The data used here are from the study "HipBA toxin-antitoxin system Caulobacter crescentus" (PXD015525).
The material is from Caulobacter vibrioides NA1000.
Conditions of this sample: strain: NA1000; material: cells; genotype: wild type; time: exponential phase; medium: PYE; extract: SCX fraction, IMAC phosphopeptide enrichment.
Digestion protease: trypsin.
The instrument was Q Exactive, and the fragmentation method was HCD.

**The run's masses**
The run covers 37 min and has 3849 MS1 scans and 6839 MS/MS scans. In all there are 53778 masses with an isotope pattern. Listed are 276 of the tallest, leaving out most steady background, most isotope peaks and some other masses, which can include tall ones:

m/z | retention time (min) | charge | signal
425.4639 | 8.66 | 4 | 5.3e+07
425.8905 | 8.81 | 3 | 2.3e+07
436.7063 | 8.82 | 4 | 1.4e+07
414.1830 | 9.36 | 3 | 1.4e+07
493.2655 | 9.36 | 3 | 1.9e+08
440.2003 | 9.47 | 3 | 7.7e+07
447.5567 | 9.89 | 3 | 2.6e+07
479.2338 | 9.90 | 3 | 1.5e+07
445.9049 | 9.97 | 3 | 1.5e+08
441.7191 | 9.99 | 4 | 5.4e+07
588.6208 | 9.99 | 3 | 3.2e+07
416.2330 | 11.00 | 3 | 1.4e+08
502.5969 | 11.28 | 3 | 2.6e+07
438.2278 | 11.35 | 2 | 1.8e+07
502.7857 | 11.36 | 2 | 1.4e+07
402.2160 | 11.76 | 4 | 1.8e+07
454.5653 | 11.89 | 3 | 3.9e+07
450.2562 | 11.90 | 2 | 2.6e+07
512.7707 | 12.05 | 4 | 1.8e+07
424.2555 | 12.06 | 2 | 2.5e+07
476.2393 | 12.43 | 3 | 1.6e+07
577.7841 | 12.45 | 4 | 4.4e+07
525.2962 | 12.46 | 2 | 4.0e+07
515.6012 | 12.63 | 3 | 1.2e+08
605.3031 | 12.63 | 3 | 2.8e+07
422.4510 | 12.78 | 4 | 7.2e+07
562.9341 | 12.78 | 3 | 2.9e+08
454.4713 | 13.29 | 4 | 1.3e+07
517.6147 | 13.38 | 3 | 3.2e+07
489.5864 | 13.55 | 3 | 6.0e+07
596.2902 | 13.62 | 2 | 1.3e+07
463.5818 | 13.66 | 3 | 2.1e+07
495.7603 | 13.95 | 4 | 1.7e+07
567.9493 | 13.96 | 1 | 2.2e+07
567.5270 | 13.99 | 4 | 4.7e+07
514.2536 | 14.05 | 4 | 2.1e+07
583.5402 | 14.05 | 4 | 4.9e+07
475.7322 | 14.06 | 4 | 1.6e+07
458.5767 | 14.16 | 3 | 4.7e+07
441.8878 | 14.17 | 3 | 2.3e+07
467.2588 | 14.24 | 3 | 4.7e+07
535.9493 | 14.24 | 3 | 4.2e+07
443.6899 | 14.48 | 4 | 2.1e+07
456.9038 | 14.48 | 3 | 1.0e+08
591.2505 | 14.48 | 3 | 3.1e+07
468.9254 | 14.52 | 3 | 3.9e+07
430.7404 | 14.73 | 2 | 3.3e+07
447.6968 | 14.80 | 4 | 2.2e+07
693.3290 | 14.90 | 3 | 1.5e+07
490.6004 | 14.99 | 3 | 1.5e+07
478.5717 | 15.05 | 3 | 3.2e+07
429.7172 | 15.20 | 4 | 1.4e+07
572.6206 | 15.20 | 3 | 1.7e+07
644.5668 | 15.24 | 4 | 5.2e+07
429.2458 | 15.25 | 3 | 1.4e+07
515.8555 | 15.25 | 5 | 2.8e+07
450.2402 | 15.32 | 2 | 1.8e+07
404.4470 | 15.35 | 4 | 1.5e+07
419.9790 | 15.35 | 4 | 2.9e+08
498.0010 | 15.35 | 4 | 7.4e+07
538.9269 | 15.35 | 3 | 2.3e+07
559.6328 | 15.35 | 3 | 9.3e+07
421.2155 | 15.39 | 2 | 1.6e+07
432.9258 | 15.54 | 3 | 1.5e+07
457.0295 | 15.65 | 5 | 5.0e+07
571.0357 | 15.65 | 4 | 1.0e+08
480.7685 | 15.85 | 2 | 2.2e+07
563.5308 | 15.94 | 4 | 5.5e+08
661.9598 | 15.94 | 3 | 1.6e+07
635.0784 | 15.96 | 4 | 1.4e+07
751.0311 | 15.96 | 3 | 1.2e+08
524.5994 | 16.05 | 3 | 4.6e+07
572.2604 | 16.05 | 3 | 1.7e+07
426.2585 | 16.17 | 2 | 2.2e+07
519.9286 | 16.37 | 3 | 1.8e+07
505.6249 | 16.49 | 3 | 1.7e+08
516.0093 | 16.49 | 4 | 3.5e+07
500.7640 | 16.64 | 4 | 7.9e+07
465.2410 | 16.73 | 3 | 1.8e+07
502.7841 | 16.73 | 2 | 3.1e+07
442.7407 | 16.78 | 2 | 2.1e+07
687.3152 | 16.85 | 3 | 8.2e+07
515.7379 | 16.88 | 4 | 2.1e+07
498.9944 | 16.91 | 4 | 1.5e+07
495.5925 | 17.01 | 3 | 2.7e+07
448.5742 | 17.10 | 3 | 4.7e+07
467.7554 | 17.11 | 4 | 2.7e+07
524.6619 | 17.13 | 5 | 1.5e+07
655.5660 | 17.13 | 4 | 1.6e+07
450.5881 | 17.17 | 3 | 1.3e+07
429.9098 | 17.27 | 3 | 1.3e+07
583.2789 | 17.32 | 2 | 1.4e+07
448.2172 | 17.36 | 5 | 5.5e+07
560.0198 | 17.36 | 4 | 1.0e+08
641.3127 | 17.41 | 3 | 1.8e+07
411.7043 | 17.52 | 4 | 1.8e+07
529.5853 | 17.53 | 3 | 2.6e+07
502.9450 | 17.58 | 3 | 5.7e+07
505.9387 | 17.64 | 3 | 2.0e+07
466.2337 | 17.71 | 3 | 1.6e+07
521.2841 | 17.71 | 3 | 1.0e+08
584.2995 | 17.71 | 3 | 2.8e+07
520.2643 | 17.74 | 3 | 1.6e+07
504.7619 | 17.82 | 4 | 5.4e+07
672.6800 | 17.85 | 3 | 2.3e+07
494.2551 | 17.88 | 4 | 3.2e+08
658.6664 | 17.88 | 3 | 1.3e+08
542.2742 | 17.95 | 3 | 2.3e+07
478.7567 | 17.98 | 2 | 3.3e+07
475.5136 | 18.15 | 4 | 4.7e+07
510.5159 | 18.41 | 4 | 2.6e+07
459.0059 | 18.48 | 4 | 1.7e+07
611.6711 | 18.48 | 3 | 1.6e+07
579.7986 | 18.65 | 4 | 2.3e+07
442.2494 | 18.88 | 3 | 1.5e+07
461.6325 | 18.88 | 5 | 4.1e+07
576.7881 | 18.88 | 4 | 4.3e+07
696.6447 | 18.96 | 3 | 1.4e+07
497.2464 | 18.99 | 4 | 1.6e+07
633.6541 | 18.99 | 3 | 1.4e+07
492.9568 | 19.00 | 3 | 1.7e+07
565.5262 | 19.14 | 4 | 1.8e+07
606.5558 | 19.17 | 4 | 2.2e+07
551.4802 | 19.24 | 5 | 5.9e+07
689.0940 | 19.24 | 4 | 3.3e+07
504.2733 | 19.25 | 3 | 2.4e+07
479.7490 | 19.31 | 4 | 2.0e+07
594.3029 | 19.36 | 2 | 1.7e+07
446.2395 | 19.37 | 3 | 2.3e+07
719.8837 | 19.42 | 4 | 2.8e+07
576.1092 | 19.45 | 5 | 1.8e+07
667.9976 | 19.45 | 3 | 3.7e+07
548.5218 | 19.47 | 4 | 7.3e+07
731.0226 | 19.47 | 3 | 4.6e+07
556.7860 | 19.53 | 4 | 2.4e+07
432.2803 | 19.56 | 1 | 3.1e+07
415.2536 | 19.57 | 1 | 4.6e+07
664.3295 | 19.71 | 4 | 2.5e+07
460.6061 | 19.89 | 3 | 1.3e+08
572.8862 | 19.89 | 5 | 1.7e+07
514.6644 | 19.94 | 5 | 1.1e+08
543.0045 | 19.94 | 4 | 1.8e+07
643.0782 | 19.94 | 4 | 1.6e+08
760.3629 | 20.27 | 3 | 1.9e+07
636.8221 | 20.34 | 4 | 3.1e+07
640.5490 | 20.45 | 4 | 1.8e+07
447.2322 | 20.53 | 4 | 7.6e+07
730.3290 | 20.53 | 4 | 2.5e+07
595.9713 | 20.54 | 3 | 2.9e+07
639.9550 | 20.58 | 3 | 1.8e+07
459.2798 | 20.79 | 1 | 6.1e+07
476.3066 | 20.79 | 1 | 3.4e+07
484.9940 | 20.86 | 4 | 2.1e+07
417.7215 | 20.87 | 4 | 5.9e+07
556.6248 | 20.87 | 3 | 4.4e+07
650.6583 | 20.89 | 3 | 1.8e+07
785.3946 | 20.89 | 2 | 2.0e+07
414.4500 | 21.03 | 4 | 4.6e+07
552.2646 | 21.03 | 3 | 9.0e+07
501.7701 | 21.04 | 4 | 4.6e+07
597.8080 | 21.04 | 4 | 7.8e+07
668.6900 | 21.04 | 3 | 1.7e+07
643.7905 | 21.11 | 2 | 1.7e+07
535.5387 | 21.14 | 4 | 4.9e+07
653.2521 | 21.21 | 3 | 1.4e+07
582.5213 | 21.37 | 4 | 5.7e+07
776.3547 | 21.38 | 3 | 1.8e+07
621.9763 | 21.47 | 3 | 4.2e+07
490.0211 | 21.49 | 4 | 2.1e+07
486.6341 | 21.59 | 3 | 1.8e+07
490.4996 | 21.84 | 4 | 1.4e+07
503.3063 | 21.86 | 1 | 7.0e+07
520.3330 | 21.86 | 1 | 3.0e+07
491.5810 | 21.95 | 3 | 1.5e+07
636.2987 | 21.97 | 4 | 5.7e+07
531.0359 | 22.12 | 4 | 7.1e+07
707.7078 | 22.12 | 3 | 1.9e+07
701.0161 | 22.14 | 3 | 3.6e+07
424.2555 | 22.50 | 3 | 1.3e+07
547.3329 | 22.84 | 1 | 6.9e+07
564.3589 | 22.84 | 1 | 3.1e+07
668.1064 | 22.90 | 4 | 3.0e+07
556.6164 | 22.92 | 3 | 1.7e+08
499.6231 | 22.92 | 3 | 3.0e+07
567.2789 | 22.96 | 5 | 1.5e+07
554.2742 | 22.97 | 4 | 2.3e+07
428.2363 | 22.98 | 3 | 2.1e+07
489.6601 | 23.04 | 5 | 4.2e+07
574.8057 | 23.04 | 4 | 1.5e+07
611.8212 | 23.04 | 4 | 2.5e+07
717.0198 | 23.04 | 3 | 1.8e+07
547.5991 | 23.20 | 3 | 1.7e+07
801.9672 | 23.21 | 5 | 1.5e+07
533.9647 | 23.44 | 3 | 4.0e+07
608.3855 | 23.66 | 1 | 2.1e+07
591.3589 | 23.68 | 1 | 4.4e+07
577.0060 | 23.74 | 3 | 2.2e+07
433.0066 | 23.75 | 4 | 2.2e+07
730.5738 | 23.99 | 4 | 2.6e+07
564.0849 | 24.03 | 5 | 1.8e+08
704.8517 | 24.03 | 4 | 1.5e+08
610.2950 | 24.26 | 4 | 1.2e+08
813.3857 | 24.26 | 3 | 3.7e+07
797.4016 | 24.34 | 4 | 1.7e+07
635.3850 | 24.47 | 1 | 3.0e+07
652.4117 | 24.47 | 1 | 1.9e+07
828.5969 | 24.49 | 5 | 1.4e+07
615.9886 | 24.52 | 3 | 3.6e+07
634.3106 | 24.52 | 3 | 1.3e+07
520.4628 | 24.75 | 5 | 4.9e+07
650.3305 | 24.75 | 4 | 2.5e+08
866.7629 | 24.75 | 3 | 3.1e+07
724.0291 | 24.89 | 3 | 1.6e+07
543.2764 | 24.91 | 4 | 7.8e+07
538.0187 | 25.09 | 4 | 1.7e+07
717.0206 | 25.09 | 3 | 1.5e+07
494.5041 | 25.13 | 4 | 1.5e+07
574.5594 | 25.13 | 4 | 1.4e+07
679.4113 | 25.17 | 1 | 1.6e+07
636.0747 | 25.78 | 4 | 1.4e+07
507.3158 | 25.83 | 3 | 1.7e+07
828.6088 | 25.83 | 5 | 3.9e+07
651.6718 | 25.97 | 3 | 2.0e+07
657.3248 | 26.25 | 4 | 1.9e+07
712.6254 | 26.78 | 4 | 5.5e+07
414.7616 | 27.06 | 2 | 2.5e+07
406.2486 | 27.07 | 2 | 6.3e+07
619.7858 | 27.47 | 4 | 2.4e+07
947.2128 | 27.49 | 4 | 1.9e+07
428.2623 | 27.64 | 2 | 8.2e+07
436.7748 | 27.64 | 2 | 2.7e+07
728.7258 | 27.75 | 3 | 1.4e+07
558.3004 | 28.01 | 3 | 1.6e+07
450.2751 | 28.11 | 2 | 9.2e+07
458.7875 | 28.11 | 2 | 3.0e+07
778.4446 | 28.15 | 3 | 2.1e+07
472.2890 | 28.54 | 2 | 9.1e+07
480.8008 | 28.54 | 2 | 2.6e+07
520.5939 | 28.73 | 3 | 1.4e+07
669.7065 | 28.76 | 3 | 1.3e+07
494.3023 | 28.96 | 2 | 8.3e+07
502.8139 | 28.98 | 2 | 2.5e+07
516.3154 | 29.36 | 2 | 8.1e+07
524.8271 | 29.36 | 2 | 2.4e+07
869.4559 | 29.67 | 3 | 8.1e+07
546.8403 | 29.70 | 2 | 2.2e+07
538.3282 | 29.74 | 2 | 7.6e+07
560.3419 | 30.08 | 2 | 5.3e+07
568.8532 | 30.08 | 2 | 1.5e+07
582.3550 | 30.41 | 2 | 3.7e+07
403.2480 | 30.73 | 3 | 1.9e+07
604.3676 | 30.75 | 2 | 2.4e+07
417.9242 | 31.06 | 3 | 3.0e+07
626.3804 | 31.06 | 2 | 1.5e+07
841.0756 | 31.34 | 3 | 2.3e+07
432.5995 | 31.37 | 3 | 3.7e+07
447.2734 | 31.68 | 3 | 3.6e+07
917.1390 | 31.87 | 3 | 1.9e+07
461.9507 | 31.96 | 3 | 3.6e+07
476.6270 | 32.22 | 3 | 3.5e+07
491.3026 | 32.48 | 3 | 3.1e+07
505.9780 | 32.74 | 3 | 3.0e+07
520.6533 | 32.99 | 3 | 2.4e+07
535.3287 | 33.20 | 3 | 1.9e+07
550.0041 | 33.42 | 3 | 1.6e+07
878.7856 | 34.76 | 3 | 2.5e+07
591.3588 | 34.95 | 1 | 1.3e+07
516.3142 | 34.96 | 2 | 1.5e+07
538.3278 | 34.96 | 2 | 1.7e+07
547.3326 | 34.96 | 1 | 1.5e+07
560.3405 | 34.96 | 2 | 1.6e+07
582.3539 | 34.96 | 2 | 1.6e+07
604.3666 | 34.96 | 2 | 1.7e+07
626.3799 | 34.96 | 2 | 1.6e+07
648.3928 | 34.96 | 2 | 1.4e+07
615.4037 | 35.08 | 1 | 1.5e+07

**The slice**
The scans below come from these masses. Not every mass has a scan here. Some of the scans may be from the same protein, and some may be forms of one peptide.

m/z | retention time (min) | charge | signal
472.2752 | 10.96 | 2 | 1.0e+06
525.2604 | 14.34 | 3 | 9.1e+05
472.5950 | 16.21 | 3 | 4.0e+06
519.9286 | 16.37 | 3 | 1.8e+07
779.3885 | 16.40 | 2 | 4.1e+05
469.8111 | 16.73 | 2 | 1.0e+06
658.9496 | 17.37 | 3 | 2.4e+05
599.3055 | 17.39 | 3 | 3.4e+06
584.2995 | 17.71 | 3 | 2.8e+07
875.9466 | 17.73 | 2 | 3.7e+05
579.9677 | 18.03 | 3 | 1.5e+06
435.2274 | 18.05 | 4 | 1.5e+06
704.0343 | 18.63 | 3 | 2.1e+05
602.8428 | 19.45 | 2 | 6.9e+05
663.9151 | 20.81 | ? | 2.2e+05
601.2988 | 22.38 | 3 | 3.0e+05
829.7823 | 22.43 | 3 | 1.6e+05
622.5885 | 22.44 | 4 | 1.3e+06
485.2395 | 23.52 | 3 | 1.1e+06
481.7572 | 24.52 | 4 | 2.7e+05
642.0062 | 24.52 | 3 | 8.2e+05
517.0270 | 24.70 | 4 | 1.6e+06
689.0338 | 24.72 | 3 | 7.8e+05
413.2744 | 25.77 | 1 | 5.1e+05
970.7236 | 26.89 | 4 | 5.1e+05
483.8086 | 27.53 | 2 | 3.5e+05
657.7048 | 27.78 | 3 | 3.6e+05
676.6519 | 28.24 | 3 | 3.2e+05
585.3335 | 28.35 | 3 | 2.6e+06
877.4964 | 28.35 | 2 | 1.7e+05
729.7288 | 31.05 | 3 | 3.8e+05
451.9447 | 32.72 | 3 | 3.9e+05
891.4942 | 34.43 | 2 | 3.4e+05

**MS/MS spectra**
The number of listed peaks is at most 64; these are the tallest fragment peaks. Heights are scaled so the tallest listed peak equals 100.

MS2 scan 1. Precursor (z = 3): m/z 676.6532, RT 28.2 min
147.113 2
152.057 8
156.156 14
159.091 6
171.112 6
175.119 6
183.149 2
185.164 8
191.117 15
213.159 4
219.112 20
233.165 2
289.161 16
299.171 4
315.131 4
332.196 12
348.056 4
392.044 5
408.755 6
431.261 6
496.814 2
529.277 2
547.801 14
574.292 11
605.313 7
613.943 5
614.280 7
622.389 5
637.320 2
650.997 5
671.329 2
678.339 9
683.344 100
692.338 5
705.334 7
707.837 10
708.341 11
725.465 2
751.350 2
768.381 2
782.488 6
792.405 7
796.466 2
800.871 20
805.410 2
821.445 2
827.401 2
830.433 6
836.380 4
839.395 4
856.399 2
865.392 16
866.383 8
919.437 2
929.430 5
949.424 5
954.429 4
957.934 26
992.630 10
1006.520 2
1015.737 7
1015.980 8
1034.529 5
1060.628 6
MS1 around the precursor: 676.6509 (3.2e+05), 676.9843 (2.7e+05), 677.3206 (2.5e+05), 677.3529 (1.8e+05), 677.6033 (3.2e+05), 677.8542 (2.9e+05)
Identified fragments: y_1 = 175.119 | y_3 = 289.161 | y_6 = 574.292 | y_7 = 705.334 | y_8 = 836.380 | y_13 2+ = 707.837 | y_15 2+ = 800.871 | y_16 2+ = 865.392 | y_17 2+ = 929.430 | y_18 2+ = 957.934 | b_2 = 171.112 | b_3 = 299.171 | b_6 = 614.280 | y_18-NH3 2+ = 949.424 | int(GQE) = 315.131 | y_13 2+ M+1 = 708.341
Likeliest peptide: IGQEGEGFRFAMMGLDGGR
ID confidence: 99%
Not ruled out: n/a

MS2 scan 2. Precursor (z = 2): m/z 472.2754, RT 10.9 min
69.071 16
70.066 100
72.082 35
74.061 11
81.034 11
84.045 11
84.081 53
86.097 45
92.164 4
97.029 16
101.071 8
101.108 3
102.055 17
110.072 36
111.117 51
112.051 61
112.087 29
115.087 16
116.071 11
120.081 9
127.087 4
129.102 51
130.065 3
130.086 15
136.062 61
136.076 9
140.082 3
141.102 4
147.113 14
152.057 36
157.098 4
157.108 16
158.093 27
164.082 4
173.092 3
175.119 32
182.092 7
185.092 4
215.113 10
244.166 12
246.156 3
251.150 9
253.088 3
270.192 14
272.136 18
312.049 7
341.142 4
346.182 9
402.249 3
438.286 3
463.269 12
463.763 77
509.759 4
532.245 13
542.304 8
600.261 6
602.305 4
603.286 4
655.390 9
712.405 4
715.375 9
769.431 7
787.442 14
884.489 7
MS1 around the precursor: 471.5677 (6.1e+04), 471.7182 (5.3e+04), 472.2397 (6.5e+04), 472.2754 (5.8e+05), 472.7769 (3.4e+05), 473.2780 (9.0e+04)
Identified fragments: y_1 = 175.119 | y_4 = 402.249 | y_8 = 787.442 | b_5 = 542.304 | b_6 = 655.390 | b_7 = 712.405 | b_8 = 769.431 | y_1-H2O = 157.108 | y_1-NH3 = 158.093 | y_2-NH3 = 215.113 | y_3-NH3 = 272.136 | parent-H2O 2+ = 463.269 | parent-NH3 2+ = 463.763 | Imm-V = 72.082 | Imm-Q-NH3 = 84.045 | Imm-L/I = 86.097 | Imm-Q = 101.071 | Imm-R-NH3 = 112.087
Likeliest peptide: RSVQALGGR
ID confidence: 99%
Not ruled out: n/a
Likely co-fragmented peptide: RLATESGPAGEGGGR/3 at m/z 472.24, with b_2 = 270.192 | y_4 = 346.182 | y_6 = 532.245 | y_7 = 603.286 | b_7 = 715.375

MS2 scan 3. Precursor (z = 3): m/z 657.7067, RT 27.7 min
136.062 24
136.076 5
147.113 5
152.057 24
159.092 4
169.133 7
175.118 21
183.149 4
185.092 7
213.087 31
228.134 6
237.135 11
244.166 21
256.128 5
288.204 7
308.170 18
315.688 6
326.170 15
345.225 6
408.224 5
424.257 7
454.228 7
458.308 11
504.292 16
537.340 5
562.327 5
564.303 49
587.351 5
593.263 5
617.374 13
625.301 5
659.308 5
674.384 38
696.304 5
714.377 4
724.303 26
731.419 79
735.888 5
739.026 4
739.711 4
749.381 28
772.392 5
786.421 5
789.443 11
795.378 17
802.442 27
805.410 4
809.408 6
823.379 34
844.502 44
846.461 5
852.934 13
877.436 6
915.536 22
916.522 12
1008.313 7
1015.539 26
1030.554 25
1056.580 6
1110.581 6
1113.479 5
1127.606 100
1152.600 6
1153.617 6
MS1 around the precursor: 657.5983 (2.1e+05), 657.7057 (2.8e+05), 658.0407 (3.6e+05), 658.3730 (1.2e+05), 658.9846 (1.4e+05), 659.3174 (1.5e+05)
Identified fragments: y_1 = 175.118 | y_3 = 345.225 | y_4 = 458.308 | y_5 = 587.351 | y_6 = 674.384 | y_7 = 802.442 | y_8 = 915.536 | y_9 = 1030.554 | y_10 = 1127.606 | y_10 2+ = 564.303 | b_2 = 237.135 | b_3 = 308.170 | b_5 = 504.292 | b_6 = 617.374 | b_7 = 731.419 | b_8 = 844.502 | b_10 = 1056.580 | y_10-NH3 = 1110.581 | int(PD-CO) = 185.092 | int(PD) = 213.087 | int(LN) = 228.134 | int(IPD) = 326.170 | int(PVLN) = 424.257 | int(PDIQ) = 454.228 | int(PVLNI) = 537.340
Likeliest peptide: VHAPVLNIPDIQSEIVAR
ID confidence: 99%
Not ruled out: n/a
Likely co-fragmented peptide: RYESGMVINPLTIHPDTTLAEIR/4 at m/z 657.35, with y_2 = 288.204 | b_5 = 593.263 | b_6 = 724.303 | b_7 = 823.379 | y_9 = 1015.539 | y_10 = 1152.600

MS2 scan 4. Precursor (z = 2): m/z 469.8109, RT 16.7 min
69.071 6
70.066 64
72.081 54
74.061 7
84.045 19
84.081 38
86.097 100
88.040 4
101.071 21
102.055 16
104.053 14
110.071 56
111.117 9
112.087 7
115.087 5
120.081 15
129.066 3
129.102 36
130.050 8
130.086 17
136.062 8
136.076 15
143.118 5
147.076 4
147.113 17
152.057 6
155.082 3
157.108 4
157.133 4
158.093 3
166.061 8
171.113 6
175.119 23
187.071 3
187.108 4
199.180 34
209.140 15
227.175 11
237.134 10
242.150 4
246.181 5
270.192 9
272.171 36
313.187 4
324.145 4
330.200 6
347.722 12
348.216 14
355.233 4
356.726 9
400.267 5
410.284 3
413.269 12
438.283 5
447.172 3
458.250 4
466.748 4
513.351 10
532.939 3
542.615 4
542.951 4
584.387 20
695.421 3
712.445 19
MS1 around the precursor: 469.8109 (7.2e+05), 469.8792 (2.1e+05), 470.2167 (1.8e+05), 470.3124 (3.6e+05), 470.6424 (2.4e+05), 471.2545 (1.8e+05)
Identified fragments: y_1 = 175.119 | y_2 = 272.171 | y_3 = 400.267 | y_4 = 513.351 | y_5 = 584.387 | y_6 = 712.445 | y_6 2+ = 356.726 | y_7 2+ = 413.269 | b_2 = 227.175 | b_3 = 355.233 | y_1-H2O = 157.108 | y_1-NH3 = 158.093 | y_6-NH3 = 695.421 | y_6-NH3 2+ = 348.216 | a_2 = 199.180 | int(LQ) = 242.150 | int(LQA) = 313.187 | Imm-P = 70.066 | Imm-Q-NH3 = 84.045 | Imm-K-NH3 = 84.081 | Imm-L/I = 86.097 | Imm-Q = 101.071 | Imm-R-NH3 = 112.087
Likeliest peptide: LLQALKPR
ID confidence: 99%
Not ruled out: n/a

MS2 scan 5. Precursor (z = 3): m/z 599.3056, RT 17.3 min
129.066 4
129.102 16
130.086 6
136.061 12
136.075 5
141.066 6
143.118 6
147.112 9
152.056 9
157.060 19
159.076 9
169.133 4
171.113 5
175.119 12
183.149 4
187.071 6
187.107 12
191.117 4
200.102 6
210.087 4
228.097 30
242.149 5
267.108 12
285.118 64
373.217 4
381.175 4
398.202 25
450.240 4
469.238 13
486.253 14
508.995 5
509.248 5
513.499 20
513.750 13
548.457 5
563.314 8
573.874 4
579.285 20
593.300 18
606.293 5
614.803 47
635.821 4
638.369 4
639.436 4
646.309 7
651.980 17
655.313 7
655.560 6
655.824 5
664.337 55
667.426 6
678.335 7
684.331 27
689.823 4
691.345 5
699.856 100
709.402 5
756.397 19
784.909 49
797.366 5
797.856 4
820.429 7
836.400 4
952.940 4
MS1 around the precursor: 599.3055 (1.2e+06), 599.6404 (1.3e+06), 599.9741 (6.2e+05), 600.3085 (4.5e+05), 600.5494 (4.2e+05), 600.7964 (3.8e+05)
Identified fragments: y_1 = 175.119 | y_5 = 563.314 | y_6 = 678.335 | y_8 2+ = 486.253 | y_10 2+ = 579.285 | y_11 2+ = 614.803 | y_12 2+ = 664.337 | y_13 2+ = 699.856 | y_14 2+ = 756.397 | y_15 2+ = 784.909 | y_16 2+ = 820.429 | b_1 = 157.060 | b_2 = 228.097 | b_3 = 285.118 | b_4 = 398.202 | b_5 = 469.238 | y_11-NH3 2+ = 606.293 | y_12-NH3 2+ = 655.824 | y_13-NH3 2+ = 691.345 | b_2-H2O = 210.087 | b_3-H2O = 267.108 | b_4-NH3 = 381.175 | a_1 = 129.066 | a_2 = 200.102 | parent-H2O 3+ = 593.300 | int(GL-CO) = 143.118 | int(GE-CO) = 159.076 | int(GL) = 171.113 | int(GE) = 187.071 | int(AGL) = 242.149
Likeliest peptide: (fo)-QAGLAVAGEHRDSTLSR
ID confidence: 90%
Not ruled out: n/a

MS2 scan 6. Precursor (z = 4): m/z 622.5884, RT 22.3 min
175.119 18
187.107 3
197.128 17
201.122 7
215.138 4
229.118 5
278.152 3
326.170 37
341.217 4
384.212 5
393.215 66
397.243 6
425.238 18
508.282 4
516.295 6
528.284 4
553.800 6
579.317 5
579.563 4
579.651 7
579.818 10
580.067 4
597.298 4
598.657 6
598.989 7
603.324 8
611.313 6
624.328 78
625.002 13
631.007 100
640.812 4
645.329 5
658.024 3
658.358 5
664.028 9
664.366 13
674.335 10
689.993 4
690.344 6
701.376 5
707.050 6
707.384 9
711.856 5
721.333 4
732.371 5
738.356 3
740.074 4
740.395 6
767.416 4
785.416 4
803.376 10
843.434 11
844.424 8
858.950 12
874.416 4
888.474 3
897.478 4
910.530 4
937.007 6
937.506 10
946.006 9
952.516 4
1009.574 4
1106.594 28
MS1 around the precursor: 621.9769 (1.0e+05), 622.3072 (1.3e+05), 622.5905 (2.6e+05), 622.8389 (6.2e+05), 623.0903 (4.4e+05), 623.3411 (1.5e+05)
Identified fragments: y_1 = 175.119 | y_6 = 785.416 | y_6 2+ = 393.215 | y_13 3+ = 528.284 | y_15 3+ = 579.651 | y_16 2+ = 897.478 | y_16 3+ = 598.657 | y_17 2+ = 946.006 | y_17 3+ = 631.007 | y_18 3+ = 664.028 | y_19 3+ = 707.050 | y_20 3+ = 740.074 | y_21 4+ = 579.563 | y_6-H2O = 767.416 | y_6-H2O 2+ = 384.212 | y_16-H2O 2+ = 888.474 | y_17-H2O 2+ = 937.007 | y_17-NH3 2+ = 937.506 | b_6-H2O = 579.317 | b_17-NH3 2+ = 843.434 | int(SV) = 187.107 | int(PV) = 197.128 | int(VE-CO) = 201.122 | int(VE) = 229.118 | int(PVE) = 326.170 | int(PVEV) = 425.238 | int(PERID) = 611.313 | y_21 4+ M+1 = 579.818 | y_21 4+ M+2 = 580.067 | y_16 3+ M+1 = 598.989 | y_18 3+ M+1 = 664.366 | y_19 3+ M+1 = 707.384
Likeliest peptide: ATPVEVPGPGQSVIRVDPERIDR
ID confidence: 90%
Not ruled out: n/a

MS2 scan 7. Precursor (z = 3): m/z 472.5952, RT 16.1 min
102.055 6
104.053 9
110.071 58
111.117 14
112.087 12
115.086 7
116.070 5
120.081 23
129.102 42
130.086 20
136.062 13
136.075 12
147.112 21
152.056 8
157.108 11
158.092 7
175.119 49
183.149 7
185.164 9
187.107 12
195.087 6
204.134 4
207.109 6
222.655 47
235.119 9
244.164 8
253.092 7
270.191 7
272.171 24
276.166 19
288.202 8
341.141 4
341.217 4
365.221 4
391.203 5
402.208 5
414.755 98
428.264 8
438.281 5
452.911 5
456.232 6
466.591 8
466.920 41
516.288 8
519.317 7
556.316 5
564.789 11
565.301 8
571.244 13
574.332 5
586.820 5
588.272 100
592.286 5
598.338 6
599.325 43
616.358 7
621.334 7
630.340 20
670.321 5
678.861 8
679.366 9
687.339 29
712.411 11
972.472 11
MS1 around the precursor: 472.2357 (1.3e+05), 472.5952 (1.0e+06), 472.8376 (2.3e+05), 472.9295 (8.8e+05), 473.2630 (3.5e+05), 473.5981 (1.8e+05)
Identified fragments: y_1 = 175.119 | y_2 = 288.202 | y_3 2+ = 222.655 | y_6 2+ = 365.221 | y_7 2+ = 414.755 | y_11 2+ = 586.820 | y_12 2+ = 630.340 | b_3 2+ = 158.092 | b_4 = 402.208 | b_6 = 588.272 | b_7 = 687.339 | b_10 = 972.472 | b_11 2+ = 564.789 | b_12 2+ = 621.334 | y_1-H2O = 157.108 | y_2-H2O = 270.191 | y_5-H2O = 598.338 | y_5-NH3 = 599.325 | y_6-NH3 = 712.411 | b_6-NH3 = 571.244 | b_7-NH3 = 670.321 | parent-H2O 3+ = 466.591 | parent-NH3 3+ = 466.920 | Imm-R-NH3 = 112.087
Likeliest peptide: RSASADVIGDRLR
ID confidence: 99%
Not ruled out: n/a

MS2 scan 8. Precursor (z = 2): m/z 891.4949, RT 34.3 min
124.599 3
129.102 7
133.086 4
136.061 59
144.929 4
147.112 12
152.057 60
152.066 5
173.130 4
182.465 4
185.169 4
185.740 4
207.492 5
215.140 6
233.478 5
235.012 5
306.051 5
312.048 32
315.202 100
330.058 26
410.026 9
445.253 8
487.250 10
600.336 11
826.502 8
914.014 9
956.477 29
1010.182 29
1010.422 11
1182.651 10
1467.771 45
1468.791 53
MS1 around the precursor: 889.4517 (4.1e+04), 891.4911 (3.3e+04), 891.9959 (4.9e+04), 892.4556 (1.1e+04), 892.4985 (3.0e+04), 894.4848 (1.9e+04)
Identified fragments: y_1 = 147.112 | y_3 = 315.202 | y_5 = 487.250 | y_6 = 600.336 | y_8 = 826.502 | b_3 = 445.253 | b_8 = 956.477 | b_10 = 1182.651 | b_13 = 1467.771 | y_1-H2O = 129.102
Likeliest peptide: (fo)-FLRPAEVDLLLGDPAK
ID confidence: 35%
Not ruled out: n/a

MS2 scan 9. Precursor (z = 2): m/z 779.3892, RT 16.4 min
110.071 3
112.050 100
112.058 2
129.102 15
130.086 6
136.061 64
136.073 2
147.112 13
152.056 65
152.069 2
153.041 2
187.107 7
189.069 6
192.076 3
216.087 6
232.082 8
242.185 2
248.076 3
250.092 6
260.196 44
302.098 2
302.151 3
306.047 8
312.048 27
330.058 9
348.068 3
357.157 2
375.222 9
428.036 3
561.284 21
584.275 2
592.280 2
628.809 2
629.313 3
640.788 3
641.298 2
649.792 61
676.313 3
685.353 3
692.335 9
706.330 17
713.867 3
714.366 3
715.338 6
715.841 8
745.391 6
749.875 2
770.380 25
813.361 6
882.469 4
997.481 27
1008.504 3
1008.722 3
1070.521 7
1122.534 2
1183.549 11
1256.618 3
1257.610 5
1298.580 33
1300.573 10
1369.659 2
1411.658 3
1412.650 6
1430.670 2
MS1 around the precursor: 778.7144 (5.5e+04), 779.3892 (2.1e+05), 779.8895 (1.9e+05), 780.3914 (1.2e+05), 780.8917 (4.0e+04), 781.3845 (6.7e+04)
Identified fragments: y_1 = 147.112 | y_2 = 260.196 | y_3 = 375.222 | y_5 = 561.284 | y_6 = 676.313 | y_7 = 813.361 | y_9 = 1070.521 | y_11 = 1256.618 | y_11 2+ = 628.809 | y_12 2+ = 685.353 | y_13 2+ = 713.867 | b_2 = 189.069 | b_3 = 302.151 | b_7 = 745.391 | b_8 = 882.469 | b_9 = 997.481 | b_11 = 1183.549 | b_11 2+ = 592.280 | b_12 = 1298.580 | b_12 2+ = 649.792 | b_13 = 1411.658 | b_13 2+ = 706.330 | y_1-H2O = 129.102 | y_1-NH3 = 130.086 | y_2-H2O = 242.185 | b_12-H2O 2+ = 640.788 | parent-H2O 2+ = 770.380 | int(SV) = 187.107 | int(DGE) = 302.098 | Imm-H = 110.071 | y_13 2+ M+1 = 714.366
Likeliest peptide: MGLSVTRHDGEDLK
ID confidence: 98%
Not ruled out: n/a

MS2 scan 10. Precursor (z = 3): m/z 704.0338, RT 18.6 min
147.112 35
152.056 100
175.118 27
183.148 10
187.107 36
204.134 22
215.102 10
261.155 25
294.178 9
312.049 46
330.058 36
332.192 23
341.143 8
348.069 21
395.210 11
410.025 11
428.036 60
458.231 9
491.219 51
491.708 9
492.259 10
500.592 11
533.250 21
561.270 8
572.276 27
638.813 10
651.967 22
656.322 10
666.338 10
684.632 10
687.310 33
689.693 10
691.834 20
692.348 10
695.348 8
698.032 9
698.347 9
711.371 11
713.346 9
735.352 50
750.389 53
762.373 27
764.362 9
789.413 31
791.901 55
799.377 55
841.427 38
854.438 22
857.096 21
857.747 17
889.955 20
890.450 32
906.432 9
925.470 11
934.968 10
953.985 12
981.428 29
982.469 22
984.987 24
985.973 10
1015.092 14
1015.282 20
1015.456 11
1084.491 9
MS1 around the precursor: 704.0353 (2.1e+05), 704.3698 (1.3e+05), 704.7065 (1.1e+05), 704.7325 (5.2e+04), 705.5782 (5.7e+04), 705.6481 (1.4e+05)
Identified fragments: y_1 = 147.112 | y_2 = 204.134 | y_3 = 261.155 | y_4 = 332.192 | y_7 2+ = 294.178 | b_6 = 711.371 | b_13 2+ = 762.373 | b_15 2+ = 854.438 | b_16 2+ = 889.955 | b_17 2+ = 925.470 | b_18 2+ = 953.985 | y_2-NH3 = 187.107 | parent-H2O 3+ = 698.032 | b_16 2+ M+1 = 890.450
Likeliest peptide: TLRQPDRDSPEEVALAAGGK
ID confidence: 90%
Not ruled out: n/a

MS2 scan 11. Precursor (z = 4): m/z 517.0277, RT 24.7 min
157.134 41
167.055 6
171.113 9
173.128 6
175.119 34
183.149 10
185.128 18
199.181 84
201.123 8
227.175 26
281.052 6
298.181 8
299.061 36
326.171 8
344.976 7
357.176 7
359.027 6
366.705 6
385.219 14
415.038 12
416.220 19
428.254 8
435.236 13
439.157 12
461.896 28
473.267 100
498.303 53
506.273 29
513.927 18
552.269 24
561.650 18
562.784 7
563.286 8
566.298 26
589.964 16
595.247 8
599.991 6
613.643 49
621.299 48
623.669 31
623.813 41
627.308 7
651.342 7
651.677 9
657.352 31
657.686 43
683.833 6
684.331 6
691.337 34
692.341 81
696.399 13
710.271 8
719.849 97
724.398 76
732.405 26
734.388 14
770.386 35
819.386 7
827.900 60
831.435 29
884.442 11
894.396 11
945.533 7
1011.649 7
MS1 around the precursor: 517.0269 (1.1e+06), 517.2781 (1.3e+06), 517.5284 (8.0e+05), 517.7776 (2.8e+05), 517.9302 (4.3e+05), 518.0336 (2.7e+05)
Identified fragments: y_1 = 175.119 | y_6 = 732.405 | y_6 2+ = 366.705 | y_8 = 945.533 | y_8 2+ = 473.267 | y_10 2+ = 566.298 | y_11 2+ = 623.813 | y_12 2+ = 692.341 | y_12 3+ = 461.896 | y_14 2+ = 770.386 | y_14 3+ = 513.927 | y_15 2+ = 827.900 | y_15 3+ = 552.269 | y_16 2+ = 884.442 | y_16 3+ = 589.964 | y_17 3+ = 613.643 | y_18 3+ = 651.342 | b_2 = 227.175 | y_12-NH3 2+ = 683.833 | y_15-NH3 2+ = 819.386 | a_2 = 199.181 | int(LA-CO) = 157.134 | int(LA) = 185.128 | int(ALDG) = 357.176 | int(HDAD) = 439.157 | y_18 3+ M+1 = 651.677 | y_12-NH3 2+ M+1 = 684.331
Likeliest peptide: LLALDGVHDADGRPFALER
ID confidence: 99%
Not ruled out: n/a

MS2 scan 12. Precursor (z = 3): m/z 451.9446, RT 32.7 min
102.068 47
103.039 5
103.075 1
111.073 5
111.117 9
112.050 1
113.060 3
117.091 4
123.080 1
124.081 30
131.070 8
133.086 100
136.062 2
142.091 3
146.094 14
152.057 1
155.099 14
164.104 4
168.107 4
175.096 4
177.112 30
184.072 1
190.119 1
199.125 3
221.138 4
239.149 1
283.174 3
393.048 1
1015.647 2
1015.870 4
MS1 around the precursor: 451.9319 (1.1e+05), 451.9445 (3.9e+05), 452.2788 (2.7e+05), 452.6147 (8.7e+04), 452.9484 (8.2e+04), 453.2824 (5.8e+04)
Identified fragments: none made
Likeliest peptide: AALPKLSAERLGK
ID confidence: 40%
Not ruled out: n/a

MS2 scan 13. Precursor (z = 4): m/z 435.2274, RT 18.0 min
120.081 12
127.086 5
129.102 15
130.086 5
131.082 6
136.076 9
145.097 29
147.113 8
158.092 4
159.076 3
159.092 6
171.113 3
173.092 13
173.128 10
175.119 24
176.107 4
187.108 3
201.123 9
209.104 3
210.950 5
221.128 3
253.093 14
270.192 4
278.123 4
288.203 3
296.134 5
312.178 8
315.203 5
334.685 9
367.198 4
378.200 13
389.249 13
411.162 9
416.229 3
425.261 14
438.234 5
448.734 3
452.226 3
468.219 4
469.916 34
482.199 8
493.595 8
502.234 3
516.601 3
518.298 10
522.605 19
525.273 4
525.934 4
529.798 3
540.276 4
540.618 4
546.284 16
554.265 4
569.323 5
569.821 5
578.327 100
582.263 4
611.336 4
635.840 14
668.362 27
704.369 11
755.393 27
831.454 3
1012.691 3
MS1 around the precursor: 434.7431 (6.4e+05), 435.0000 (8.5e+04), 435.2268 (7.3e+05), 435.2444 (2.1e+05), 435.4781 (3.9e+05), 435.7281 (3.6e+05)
Identified fragments: y_1 = 175.119 | y_2 = 288.203 | y_3 = 389.249 | y_4 = 518.298 | y_7 = 831.454 | y_7 2+ = 416.229 | y_9 2+ = 529.798 | y_10 2+ = 578.327 | y_11 2+ = 635.840 | y_12 2+ = 704.369 | y_12 3+ = 469.916 | y_13 3+ = 493.595 | y_14 3+ = 522.605 | y_15 3+ = 546.284 | b_2 = 173.092 | b_5 = 468.219 | b_11 2+ = 554.265 | y_1-NH3 = 158.092 | y_2-H2O = 270.192 | y_10-H2O 2+ = 569.323 | a_2 = 145.097 | int(AS-CO) = 131.082 | int(AS) = 159.076 | int(AH) = 209.104 | int(HD) = 253.093 | int(SAH-H2O) = 278.123 | int(SAH) = 296.134 | int(SAHD) = 411.162 | y_10-H2O 2+ M+1 = 569.821
Likeliest peptide: TASAHDPAREAIETIR
ID confidence: 99%
Not ruled out: n/a

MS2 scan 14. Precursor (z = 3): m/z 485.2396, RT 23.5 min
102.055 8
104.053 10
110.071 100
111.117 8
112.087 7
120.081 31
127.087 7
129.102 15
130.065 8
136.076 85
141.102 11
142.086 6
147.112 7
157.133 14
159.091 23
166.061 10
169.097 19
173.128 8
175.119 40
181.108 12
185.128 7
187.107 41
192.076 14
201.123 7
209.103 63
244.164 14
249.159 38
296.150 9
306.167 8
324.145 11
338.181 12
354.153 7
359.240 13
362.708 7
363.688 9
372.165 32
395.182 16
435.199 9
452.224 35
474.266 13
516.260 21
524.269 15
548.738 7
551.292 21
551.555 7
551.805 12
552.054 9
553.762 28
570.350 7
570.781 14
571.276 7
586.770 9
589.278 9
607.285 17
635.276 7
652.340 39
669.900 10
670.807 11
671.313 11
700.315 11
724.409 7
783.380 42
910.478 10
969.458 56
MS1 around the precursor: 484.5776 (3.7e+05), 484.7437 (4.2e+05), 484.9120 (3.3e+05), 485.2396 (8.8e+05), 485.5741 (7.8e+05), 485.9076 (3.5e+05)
Identified fragments: y_1 = 175.119 | y_2 = 338.181 | y_3 = 452.224 | y_4 = 551.292 | y_5 = 652.340 | y_6 = 783.380 | y_7 = 969.458 | y_8 2+ = 553.762 | y_9 2+ = 589.278 | y_10 2+ = 670.807 | y_3-NH3 = 435.199 | a_2 = 249.159 | int(TV-CO) = 173.128 | int(AH-CO) = 181.108 | int(TV) = 201.123 | int(AH) = 209.103 | int(HW-CO) = 296.150 | int(HW) = 324.145 | int(YAH) = 372.165 | int(AHW) = 395.182 | Imm-M = 104.053 | Imm-H = 110.071 | Imm-R-NH3 = 112.087 | Imm-Y = 136.076 | Imm-W = 159.091 | y_10 2+ M+1 = 671.313
Likeliest peptide: LYAHWMTVNYR
ID confidence: 99%
Not ruled out: n/a

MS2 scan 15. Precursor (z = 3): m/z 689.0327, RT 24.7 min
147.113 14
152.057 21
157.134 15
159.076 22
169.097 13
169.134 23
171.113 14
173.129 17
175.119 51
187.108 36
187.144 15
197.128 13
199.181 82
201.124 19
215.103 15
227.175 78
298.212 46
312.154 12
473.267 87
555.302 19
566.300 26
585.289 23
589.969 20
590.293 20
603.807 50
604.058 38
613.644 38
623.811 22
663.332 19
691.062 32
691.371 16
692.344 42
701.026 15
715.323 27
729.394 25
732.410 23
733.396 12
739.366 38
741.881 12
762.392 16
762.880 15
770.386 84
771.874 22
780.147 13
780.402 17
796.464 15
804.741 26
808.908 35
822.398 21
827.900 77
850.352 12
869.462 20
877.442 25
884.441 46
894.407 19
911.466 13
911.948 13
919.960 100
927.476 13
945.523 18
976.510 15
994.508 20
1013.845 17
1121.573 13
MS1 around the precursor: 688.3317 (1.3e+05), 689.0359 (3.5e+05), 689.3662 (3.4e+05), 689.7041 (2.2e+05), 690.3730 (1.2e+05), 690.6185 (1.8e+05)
The same neutral mass as scan 11, in a different charge state and at about the same time. Shared peaks include scan 11's y_8 2+, y_10 2+, y_11 2+, y_12 2+, y_14 2+, y_15 2+, y_16 2+ and y_17 3+.
Identified fragments: y_1 = 175.119 | y_6 = 732.410 | y_8 = 945.523 | y_8 2+ = 473.267 | y_10 2+ = 566.300 | y_11 2+ = 623.811 | y_12 2+ = 692.344 | y_13 2+ = 741.881 | y_14 2+ = 770.386 | y_15 2+ = 827.900 | y_16 2+ = 884.441 | y_17 2+ = 919.960 | y_17 3+ = 613.644 | y_18 2+ = 976.510 | b_2 = 227.175 | b_3 = 298.212 | b_15-H2O 2+ = 780.402 | a_2 = 199.181
Likeliest peptide: LLALDGVHDADGRPFALER
ID confidence: 99%
Not ruled out: n/a

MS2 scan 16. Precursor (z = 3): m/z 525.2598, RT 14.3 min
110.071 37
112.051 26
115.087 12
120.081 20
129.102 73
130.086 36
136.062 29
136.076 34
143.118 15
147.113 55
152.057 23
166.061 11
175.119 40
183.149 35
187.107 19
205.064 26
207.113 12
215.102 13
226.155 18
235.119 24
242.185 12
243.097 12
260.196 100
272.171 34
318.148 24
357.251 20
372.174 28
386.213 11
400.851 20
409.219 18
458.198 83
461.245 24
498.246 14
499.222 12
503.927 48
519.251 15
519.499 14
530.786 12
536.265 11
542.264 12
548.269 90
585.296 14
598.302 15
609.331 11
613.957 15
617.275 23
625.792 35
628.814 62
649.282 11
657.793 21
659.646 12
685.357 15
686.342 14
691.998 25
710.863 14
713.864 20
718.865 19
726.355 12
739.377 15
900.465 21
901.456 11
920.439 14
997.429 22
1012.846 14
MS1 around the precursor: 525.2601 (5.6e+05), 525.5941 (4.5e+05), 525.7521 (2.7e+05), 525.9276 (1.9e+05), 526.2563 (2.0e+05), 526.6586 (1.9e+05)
Relative to scan 9, this peptide measures about 15.99 Da heavier. The peaks in common include that scan's y_1, y_2, y_11 2+, y_12 2+ and y_13 2+. Shifted by that mass, divided by the ion's charge: that scan's b_2 to 205.064, b_3 to 318.148, b_12 2+ to 657.793.
Identified fragments: y_1 = 147.113 | y_2 = 260.196 | y_10 2+ = 585.296 | y_11 2+ = 628.814 | y_12 2+ = 685.357 | y_13 2+ = 713.864 | b_2 = 205.064 | b_3 = 318.148 | b_12 2+ = 657.793 | y_1-H2O = 129.102 | y_1-NH3 = 130.086 | y_2-H2O = 242.185 | b_12-NH3 2+ = 649.282 | parent-CH4SO 3+ = 503.927 | parent-H2O 3+ = 519.251 | Imm-H = 110.071
Likeliest peptide: M(ox)GLSVTRHDGEDLK
ID confidence: 90%
Not ruled out: n/a

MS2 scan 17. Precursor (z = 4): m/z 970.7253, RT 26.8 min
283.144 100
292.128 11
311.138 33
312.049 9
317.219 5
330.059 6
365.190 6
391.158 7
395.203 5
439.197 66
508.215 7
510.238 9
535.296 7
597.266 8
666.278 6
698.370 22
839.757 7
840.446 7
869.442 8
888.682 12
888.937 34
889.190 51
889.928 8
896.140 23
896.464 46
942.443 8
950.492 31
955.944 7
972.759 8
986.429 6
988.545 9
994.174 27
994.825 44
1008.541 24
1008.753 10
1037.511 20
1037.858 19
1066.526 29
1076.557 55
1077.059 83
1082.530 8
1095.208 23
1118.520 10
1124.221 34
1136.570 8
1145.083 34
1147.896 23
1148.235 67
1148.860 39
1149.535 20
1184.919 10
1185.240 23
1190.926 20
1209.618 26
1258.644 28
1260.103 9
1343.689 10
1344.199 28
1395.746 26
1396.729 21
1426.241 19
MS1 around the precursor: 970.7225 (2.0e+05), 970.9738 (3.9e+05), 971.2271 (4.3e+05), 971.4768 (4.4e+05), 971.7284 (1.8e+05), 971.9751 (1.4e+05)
Identified fragments: y_3 = 317.219 | y_9 = 988.545 | y_12 = 1395.746 | y_12 2+ = 698.370 | y_19 2+ = 1076.557 | y_20 2+ = 1145.083 | y_22 2+ = 1258.644 | y_24 2+ = 1343.689 | y_24 3+ = 896.140 | y_25 3+ = 950.492 | y_26 3+ = 994.174 | y_29 3+ = 1095.208 | y_30 3+ = 1124.221 | y_31 3+ = 1147.896 | b_2 = 311.138 | b_3 = 439.197 | b_4 = 510.238 | b_5 = 597.266 | y_20-NH3 2+ = 1136.570 | b_6-H2O = 666.278 | a_2 = 283.144 | int(YQ) = 292.128 | int(VQH) = 365.190 | y_19 2+ M+1 = 1077.059 | y_31 3+ M+1 = 1148.235 | y_24 2+ M+1 = 1344.199
Likeliest peptide: FYQASSSEMYGLVQHPIQSETTPFYPRSPYAVAK
ID confidence: 90%
Not ruled out: n/a

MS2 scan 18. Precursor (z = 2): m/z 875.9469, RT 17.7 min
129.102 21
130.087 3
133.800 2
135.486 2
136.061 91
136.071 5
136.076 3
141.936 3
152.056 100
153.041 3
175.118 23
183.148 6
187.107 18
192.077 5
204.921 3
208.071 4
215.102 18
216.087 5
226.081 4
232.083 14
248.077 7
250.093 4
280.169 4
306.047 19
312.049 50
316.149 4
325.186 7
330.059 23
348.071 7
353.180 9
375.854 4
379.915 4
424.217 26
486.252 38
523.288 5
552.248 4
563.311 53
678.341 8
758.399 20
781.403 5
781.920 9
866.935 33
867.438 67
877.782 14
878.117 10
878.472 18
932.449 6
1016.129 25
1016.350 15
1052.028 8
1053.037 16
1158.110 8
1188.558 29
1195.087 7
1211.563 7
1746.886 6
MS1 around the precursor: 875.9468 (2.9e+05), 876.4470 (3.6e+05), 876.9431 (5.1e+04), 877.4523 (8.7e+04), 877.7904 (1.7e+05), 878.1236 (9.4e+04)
Against scan 5, this peptide measures about 45.02 Da lighter. Recurring here: that scan's y_1, y_5, y_6 and y_8 2+. Moved by the same mass: scan 5's b_4 to 353.180, b_5 to 424.217.
Identified fragments: y_1 = 175.118 | y_5 = 563.311 | y_6 = 678.341 | y_8 2+ = 486.252 | b_4 = 353.180 | b_5 = 424.217 | b_6 = 523.288 | b_12 = 1188.558 | y_11-NH3 = 1211.563 | a_4 = 325.186 | parent-H2O 2+ = 866.935 | parent-H2O 2+ M+1 = 867.438
Likeliest peptide: (pyro)-QAGLAVAGEHRDSTLSR
ID confidence: 90%
Not ruled out: n/a

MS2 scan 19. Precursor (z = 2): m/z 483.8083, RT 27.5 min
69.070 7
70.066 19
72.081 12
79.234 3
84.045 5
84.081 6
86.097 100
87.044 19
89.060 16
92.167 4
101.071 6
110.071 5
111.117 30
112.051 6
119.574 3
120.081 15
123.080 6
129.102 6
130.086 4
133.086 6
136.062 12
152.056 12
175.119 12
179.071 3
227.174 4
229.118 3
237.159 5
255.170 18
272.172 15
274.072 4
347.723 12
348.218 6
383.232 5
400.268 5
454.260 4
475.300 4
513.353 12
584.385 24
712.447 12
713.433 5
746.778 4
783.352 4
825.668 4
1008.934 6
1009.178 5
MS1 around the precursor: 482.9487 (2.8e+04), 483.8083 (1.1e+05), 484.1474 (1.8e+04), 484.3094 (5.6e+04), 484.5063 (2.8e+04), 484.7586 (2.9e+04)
Relative to scan 4, the neutral mass is about 27.99 Da heavier. Shared peaks include scan 4's y_1, y_2, y_3, y_4, y_5 and y_6. Shifted by that mass: scan 4's b_2 to 255.170, b_3 to 383.232.
Identified fragments: y_1 = 175.119 | y_2 = 272.172 | y_3 = 400.268 | y_4 = 513.353 | y_5 = 584.385 | y_6 = 712.447 | b_2 = 255.170 | b_3 = 383.232 | b_4 = 454.260 | y_6-NH3 2+ = 348.218 | b_2-H2O = 237.159 | a_2 = 227.174 | parent-NH3 2+ = 475.300 | Imm-P = 70.066 | Imm-Q-NH3 = 84.045 | Imm-K-NH3 = 84.081 | Imm-L/I = 86.097 | Imm-Q = 101.071
Likeliest peptide: (fo)-LLQALKPR
ID confidence: 85%
Not ruled out: n/a

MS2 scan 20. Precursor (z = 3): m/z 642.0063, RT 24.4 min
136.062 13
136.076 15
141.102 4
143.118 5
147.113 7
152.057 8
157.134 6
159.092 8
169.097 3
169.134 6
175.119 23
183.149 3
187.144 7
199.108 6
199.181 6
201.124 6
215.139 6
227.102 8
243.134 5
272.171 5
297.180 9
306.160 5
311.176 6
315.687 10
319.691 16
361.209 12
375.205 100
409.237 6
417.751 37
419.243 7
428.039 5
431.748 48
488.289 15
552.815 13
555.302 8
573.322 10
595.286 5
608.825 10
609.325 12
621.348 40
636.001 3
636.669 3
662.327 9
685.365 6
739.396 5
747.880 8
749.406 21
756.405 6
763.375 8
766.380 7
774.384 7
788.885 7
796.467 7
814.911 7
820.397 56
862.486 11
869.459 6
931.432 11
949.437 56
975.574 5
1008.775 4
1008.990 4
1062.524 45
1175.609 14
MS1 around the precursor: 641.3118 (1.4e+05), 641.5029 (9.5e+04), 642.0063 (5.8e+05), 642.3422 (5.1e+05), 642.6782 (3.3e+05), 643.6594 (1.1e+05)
Identified fragments: y_1 = 175.119 | y_2 = 306.160 | y_3 = 419.243 | y_5 = 662.327 | y_6 = 763.375 | y_7 = 820.397 | y_8 = 949.437 | y_9 = 1062.524 | y_10 = 1175.609 | b_5 = 621.348 | b_5 2+ = 311.176 | b_6 = 749.406 | b_6 2+ = 375.205 | b_7 = 862.486 | b_7 2+ = 431.748 | b_8 = 975.574 | b_8 2+ = 488.289 | b_9 2+ = 552.815 | y_8-H2O = 931.432 | a_2 = 201.124 | parent-H2O 3+ = 636.001 | int(LE-CO) = 215.139 | int(LE) = 243.134
Likeliest peptide: DLRVHQILEGTNEIMR
ID confidence: 99%
Not ruled out: n/a

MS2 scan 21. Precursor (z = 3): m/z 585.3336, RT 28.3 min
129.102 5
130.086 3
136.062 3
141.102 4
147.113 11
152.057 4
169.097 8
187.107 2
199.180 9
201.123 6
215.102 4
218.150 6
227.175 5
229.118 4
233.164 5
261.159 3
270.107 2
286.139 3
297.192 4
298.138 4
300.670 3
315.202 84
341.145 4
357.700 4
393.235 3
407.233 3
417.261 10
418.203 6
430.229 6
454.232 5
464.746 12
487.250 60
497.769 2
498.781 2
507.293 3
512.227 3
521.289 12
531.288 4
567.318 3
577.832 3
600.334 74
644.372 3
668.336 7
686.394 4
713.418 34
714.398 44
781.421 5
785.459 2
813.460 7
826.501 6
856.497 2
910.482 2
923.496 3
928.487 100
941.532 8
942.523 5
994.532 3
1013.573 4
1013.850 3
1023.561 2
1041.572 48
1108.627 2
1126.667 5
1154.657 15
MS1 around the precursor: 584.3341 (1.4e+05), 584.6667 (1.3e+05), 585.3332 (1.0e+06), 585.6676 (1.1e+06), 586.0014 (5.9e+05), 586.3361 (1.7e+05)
Identified fragments: y_1 = 147.113 | y_2 = 218.150 | y_3 = 315.202 | y_4 = 430.229 | y_5 = 487.250 | y_6 = 600.334 | y_6 2+ = 300.670 | y_7 = 713.418 | y_8 = 826.501 | y_9 = 941.532 | b_2 = 261.159 | b_3 = 417.261 | b_6 = 714.398 | b_6 2+ = 357.700 | b_7 = 813.460 | b_7 2+ = 407.233 | b_8 = 928.487 | b_8 2+ = 464.746 | b_9 = 1041.572 | b_9 2+ = 521.289 | b_10 = 1154.657 | b_10 2+ = 577.832 | y_1-H2O = 129.102 | y_1-NH3 = 130.086 | y_2-NH3 = 201.123 | y_3-H2O = 297.192 | b_8-H2O = 910.482 | b_9-H2O = 1023.561 | a_2 = 233.164 | a_6 = 686.394 | a_9 = 1013.573 | a_10 = 1126.667 | int(PA-CO) = 141.102 | int(PA) = 169.097 | int(VD-CO) = 187.107 | int(LL-CO) = 199.180 | int(VD) = 215.102 | int(LL) = 227.175 | int(EV) = 229.118 | int(GDP) = 270.107 | int(LGD) = 286.139 | int(PAE) = 298.138 | int(GDPA) = 341.145
Likeliest peptide: FLRPAEVDLLLGDPAK
ID confidence: 99%
Not ruled out: n/a

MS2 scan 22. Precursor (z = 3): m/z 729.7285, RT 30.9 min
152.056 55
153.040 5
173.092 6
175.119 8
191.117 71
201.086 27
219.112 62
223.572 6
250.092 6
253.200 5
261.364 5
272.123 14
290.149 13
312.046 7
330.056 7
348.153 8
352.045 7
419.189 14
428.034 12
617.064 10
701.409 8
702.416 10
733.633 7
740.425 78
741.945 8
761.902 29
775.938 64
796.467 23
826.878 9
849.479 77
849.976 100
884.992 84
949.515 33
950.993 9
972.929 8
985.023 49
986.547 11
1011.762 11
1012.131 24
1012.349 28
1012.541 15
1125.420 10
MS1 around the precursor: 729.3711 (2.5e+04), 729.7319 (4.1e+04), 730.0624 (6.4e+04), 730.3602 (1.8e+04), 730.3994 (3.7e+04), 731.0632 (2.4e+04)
Identified fragments: y_1 = 175.119 | y_6 = 701.409 | y_13 2+ = 740.425 | y_14 2+ = 775.938 | y_15 2+ = 849.479 | y_16 2+ = 884.992 | y_17 2+ = 949.515 | y_18 2+ = 985.023 | b_2 = 219.112 | b_3 = 290.149 | b_4 = 419.189 | a_2 = 191.117 | int(AE-CO) = 173.092 | int(AE) = 201.086 | int(AEA) = 272.123 | int(FAE) = 348.153 | y_15 2+ M+1 = 849.976
Likeliest peptide: AFAEAFAPSLLRPDAVAVWR
ID confidence: 90%
Not ruled out: n/a

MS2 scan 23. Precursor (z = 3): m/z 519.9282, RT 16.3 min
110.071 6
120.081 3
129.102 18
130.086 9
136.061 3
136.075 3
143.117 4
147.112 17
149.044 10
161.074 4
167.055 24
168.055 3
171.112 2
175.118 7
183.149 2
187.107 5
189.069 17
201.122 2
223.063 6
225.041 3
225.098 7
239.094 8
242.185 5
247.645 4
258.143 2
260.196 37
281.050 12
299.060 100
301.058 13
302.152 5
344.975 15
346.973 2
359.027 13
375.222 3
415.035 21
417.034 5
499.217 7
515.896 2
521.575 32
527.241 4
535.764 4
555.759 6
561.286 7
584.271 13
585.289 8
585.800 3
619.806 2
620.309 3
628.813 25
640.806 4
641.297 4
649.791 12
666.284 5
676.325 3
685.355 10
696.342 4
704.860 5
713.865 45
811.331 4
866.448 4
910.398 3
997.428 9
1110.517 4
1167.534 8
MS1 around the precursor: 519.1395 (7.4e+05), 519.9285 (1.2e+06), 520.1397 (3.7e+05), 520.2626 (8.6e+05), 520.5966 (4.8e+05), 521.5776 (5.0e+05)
The same neutral mass as scan 9, at another charge and at about the same time. Recurring here: that scan's b_12 2+, y_1, y_2, y_3, y_5, y_11 2+, y_12 2+ and y_13 2+.
Identified fragments: y_1 = 147.112 | y_2 = 260.196 | y_3 = 375.222 | y_5 = 561.286 | y_9 2+ = 535.764 | y_11 2+ = 628.813 | y_12 2+ = 685.355 | y_13 2+ = 713.865 | b_2 = 189.069 | b_3 = 302.152 | b_12 2+ = 649.791 | y_1-H2O = 129.102 | y_1-NH3 = 130.086 | y_2-H2O = 242.185 | y_11-H2O 2+ = 619.806 | y_13-H2O 2+ = 704.860 | a_2 = 161.074 | int(GLS) = 258.143 | Imm-H = 110.071 | y_11-H2O 2+ M+1 = 620.309
Likeliest peptide: MGLSVTRHDGEDLK
ID confidence: 99%
Not ruled out: n/a

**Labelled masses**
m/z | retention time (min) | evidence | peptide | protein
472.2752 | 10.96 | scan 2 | RSVQALGGR | cheAI
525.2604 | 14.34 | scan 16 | M(ox)GLSVTRHDGEDLK | Protein-L-isoaspartate O-methyltransferase (A0A0H3C774)
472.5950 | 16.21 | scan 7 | RSASADVIGDRLR | gmd
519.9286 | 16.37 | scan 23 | MGLSVTRHDGEDLK | Protein-L-isoaspartate O-methyltransferase (A0A0H3C774)
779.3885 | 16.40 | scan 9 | MGLSVTRHDGEDLK | Protein-L-isoaspartate O-methyltransferase (A0A0H3C774)
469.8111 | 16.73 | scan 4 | LLQALKPR | Protein-L-isoaspartate O-methyltransferase (A0A0H3C774)
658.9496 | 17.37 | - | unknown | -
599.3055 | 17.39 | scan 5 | (fo)-QAGLAVAGEHRDSTLSR | exbB
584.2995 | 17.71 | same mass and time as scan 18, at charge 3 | (pyro)-QAGLAVAGEHRDSTLSR | exbB
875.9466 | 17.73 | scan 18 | (pyro)-QAGLAVAGEHRDSTLSR | exbB
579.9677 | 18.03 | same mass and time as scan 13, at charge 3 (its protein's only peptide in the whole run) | TASAHDPAREAIETIR | pyrB (rests on one peptide)
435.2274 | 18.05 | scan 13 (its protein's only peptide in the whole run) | TASAHDPAREAIETIR | pyrB (rests on one peptide)
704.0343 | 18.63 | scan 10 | TLRQPDRDSPEEVALAAGGK | Histidine utilization repressor (A0A0H3C748)
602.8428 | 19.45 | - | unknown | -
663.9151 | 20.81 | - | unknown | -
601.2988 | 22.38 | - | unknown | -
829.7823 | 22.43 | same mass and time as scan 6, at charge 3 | ATPVEVPGPGQSVIRVDPERIDR | cheAI
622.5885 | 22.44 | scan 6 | ATPVEVPGPGQSVIRVDPERIDR | cheAI
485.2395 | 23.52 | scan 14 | LYAHWMTVNYR | gmd
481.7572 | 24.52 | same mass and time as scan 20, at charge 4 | DLRVHQILEGTNEIMR | Acyl-CoA dehydrogenase, short-chain specific (A0A0H3C6G8)
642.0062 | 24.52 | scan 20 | DLRVHQILEGTNEIMR | Acyl-CoA dehydrogenase, short-chain specific (A0A0H3C6G8)
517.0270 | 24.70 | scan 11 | LLALDGVHDADGRPFALER | Histidine utilization repressor (A0A0H3C748)
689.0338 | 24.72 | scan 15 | LLALDGVHDADGRPFALER | Histidine utilization repressor (A0A0H3C748)
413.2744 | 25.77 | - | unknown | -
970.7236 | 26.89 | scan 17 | FYQASSSEMYGLVQHPIQSETTPFYPRSPYAVAK | gmd
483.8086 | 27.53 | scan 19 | (fo)-LLQALKPR | Protein-L-isoaspartate O-methyltransferase (A0A0H3C774)
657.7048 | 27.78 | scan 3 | VHAPVLNIPDIQSEIVAR | Histidine utilization repressor (A0A0H3C748)
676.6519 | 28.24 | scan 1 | IGQEGEGFRFAMMGLDGGR | Acyl-CoA dehydrogenase, short-chain specific (A0A0H3C6G8)
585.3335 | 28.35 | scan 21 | FLRPAEVDLLLGDPAK | gmd
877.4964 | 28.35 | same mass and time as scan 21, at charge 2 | FLRPAEVDLLLGDPAK | gmd
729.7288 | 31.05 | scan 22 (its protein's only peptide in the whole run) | AFAEAFAPSLLRPDAVAVWR | cicA (rests on one peptide)
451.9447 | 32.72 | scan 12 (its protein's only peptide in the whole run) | AALPKLSAERLGK (only a guess) | Penicillin-binding protein (A0A258DA78), if the peptide is right (rests on one peptide)
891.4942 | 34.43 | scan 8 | (fo)-FLRPAEVDLLLGDPAK (only a guess) | gmd, if the peptide is right

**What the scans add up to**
- Scans 1 and 20: 2 peptides of Acyl-CoA dehydrogenase, short-chain specific (CCNA_01412, A0A0H3C6G8). These scans cover residues 225-243 and 356-371 of its 381 residues.
- Scans 2 and 6: 2 peptides of Chemotaxis protein CheA (cheAI, A0A0H3C5E9). These scans cover residues 349-371 and 579-587 of its 762 residues.
- Scans 3, 10, 11 and 15: 3 peptides of Histidine utilization repressor (CCNA_01013, A0A0H3C748). These scans cover residues 73-90 and 102-140 of its 235 residues.
- Scans 4, 9, 16, 19 and 23: 2 peptides of Protein-L-isoaspartate O-methyltransferase (CCNA_01378, A0A0H3C774). These scans cover residues 71-78 and 98-111 of its 190 residues.
- Scans 7, 14, 17 and 21: 4 peptides of GDP-mannose 4,6-dehydratase (gmd, O85352). These scans cover residues 35-47, 123-167 and 279-294 of its 325 residues. Scan 8 may belong here too.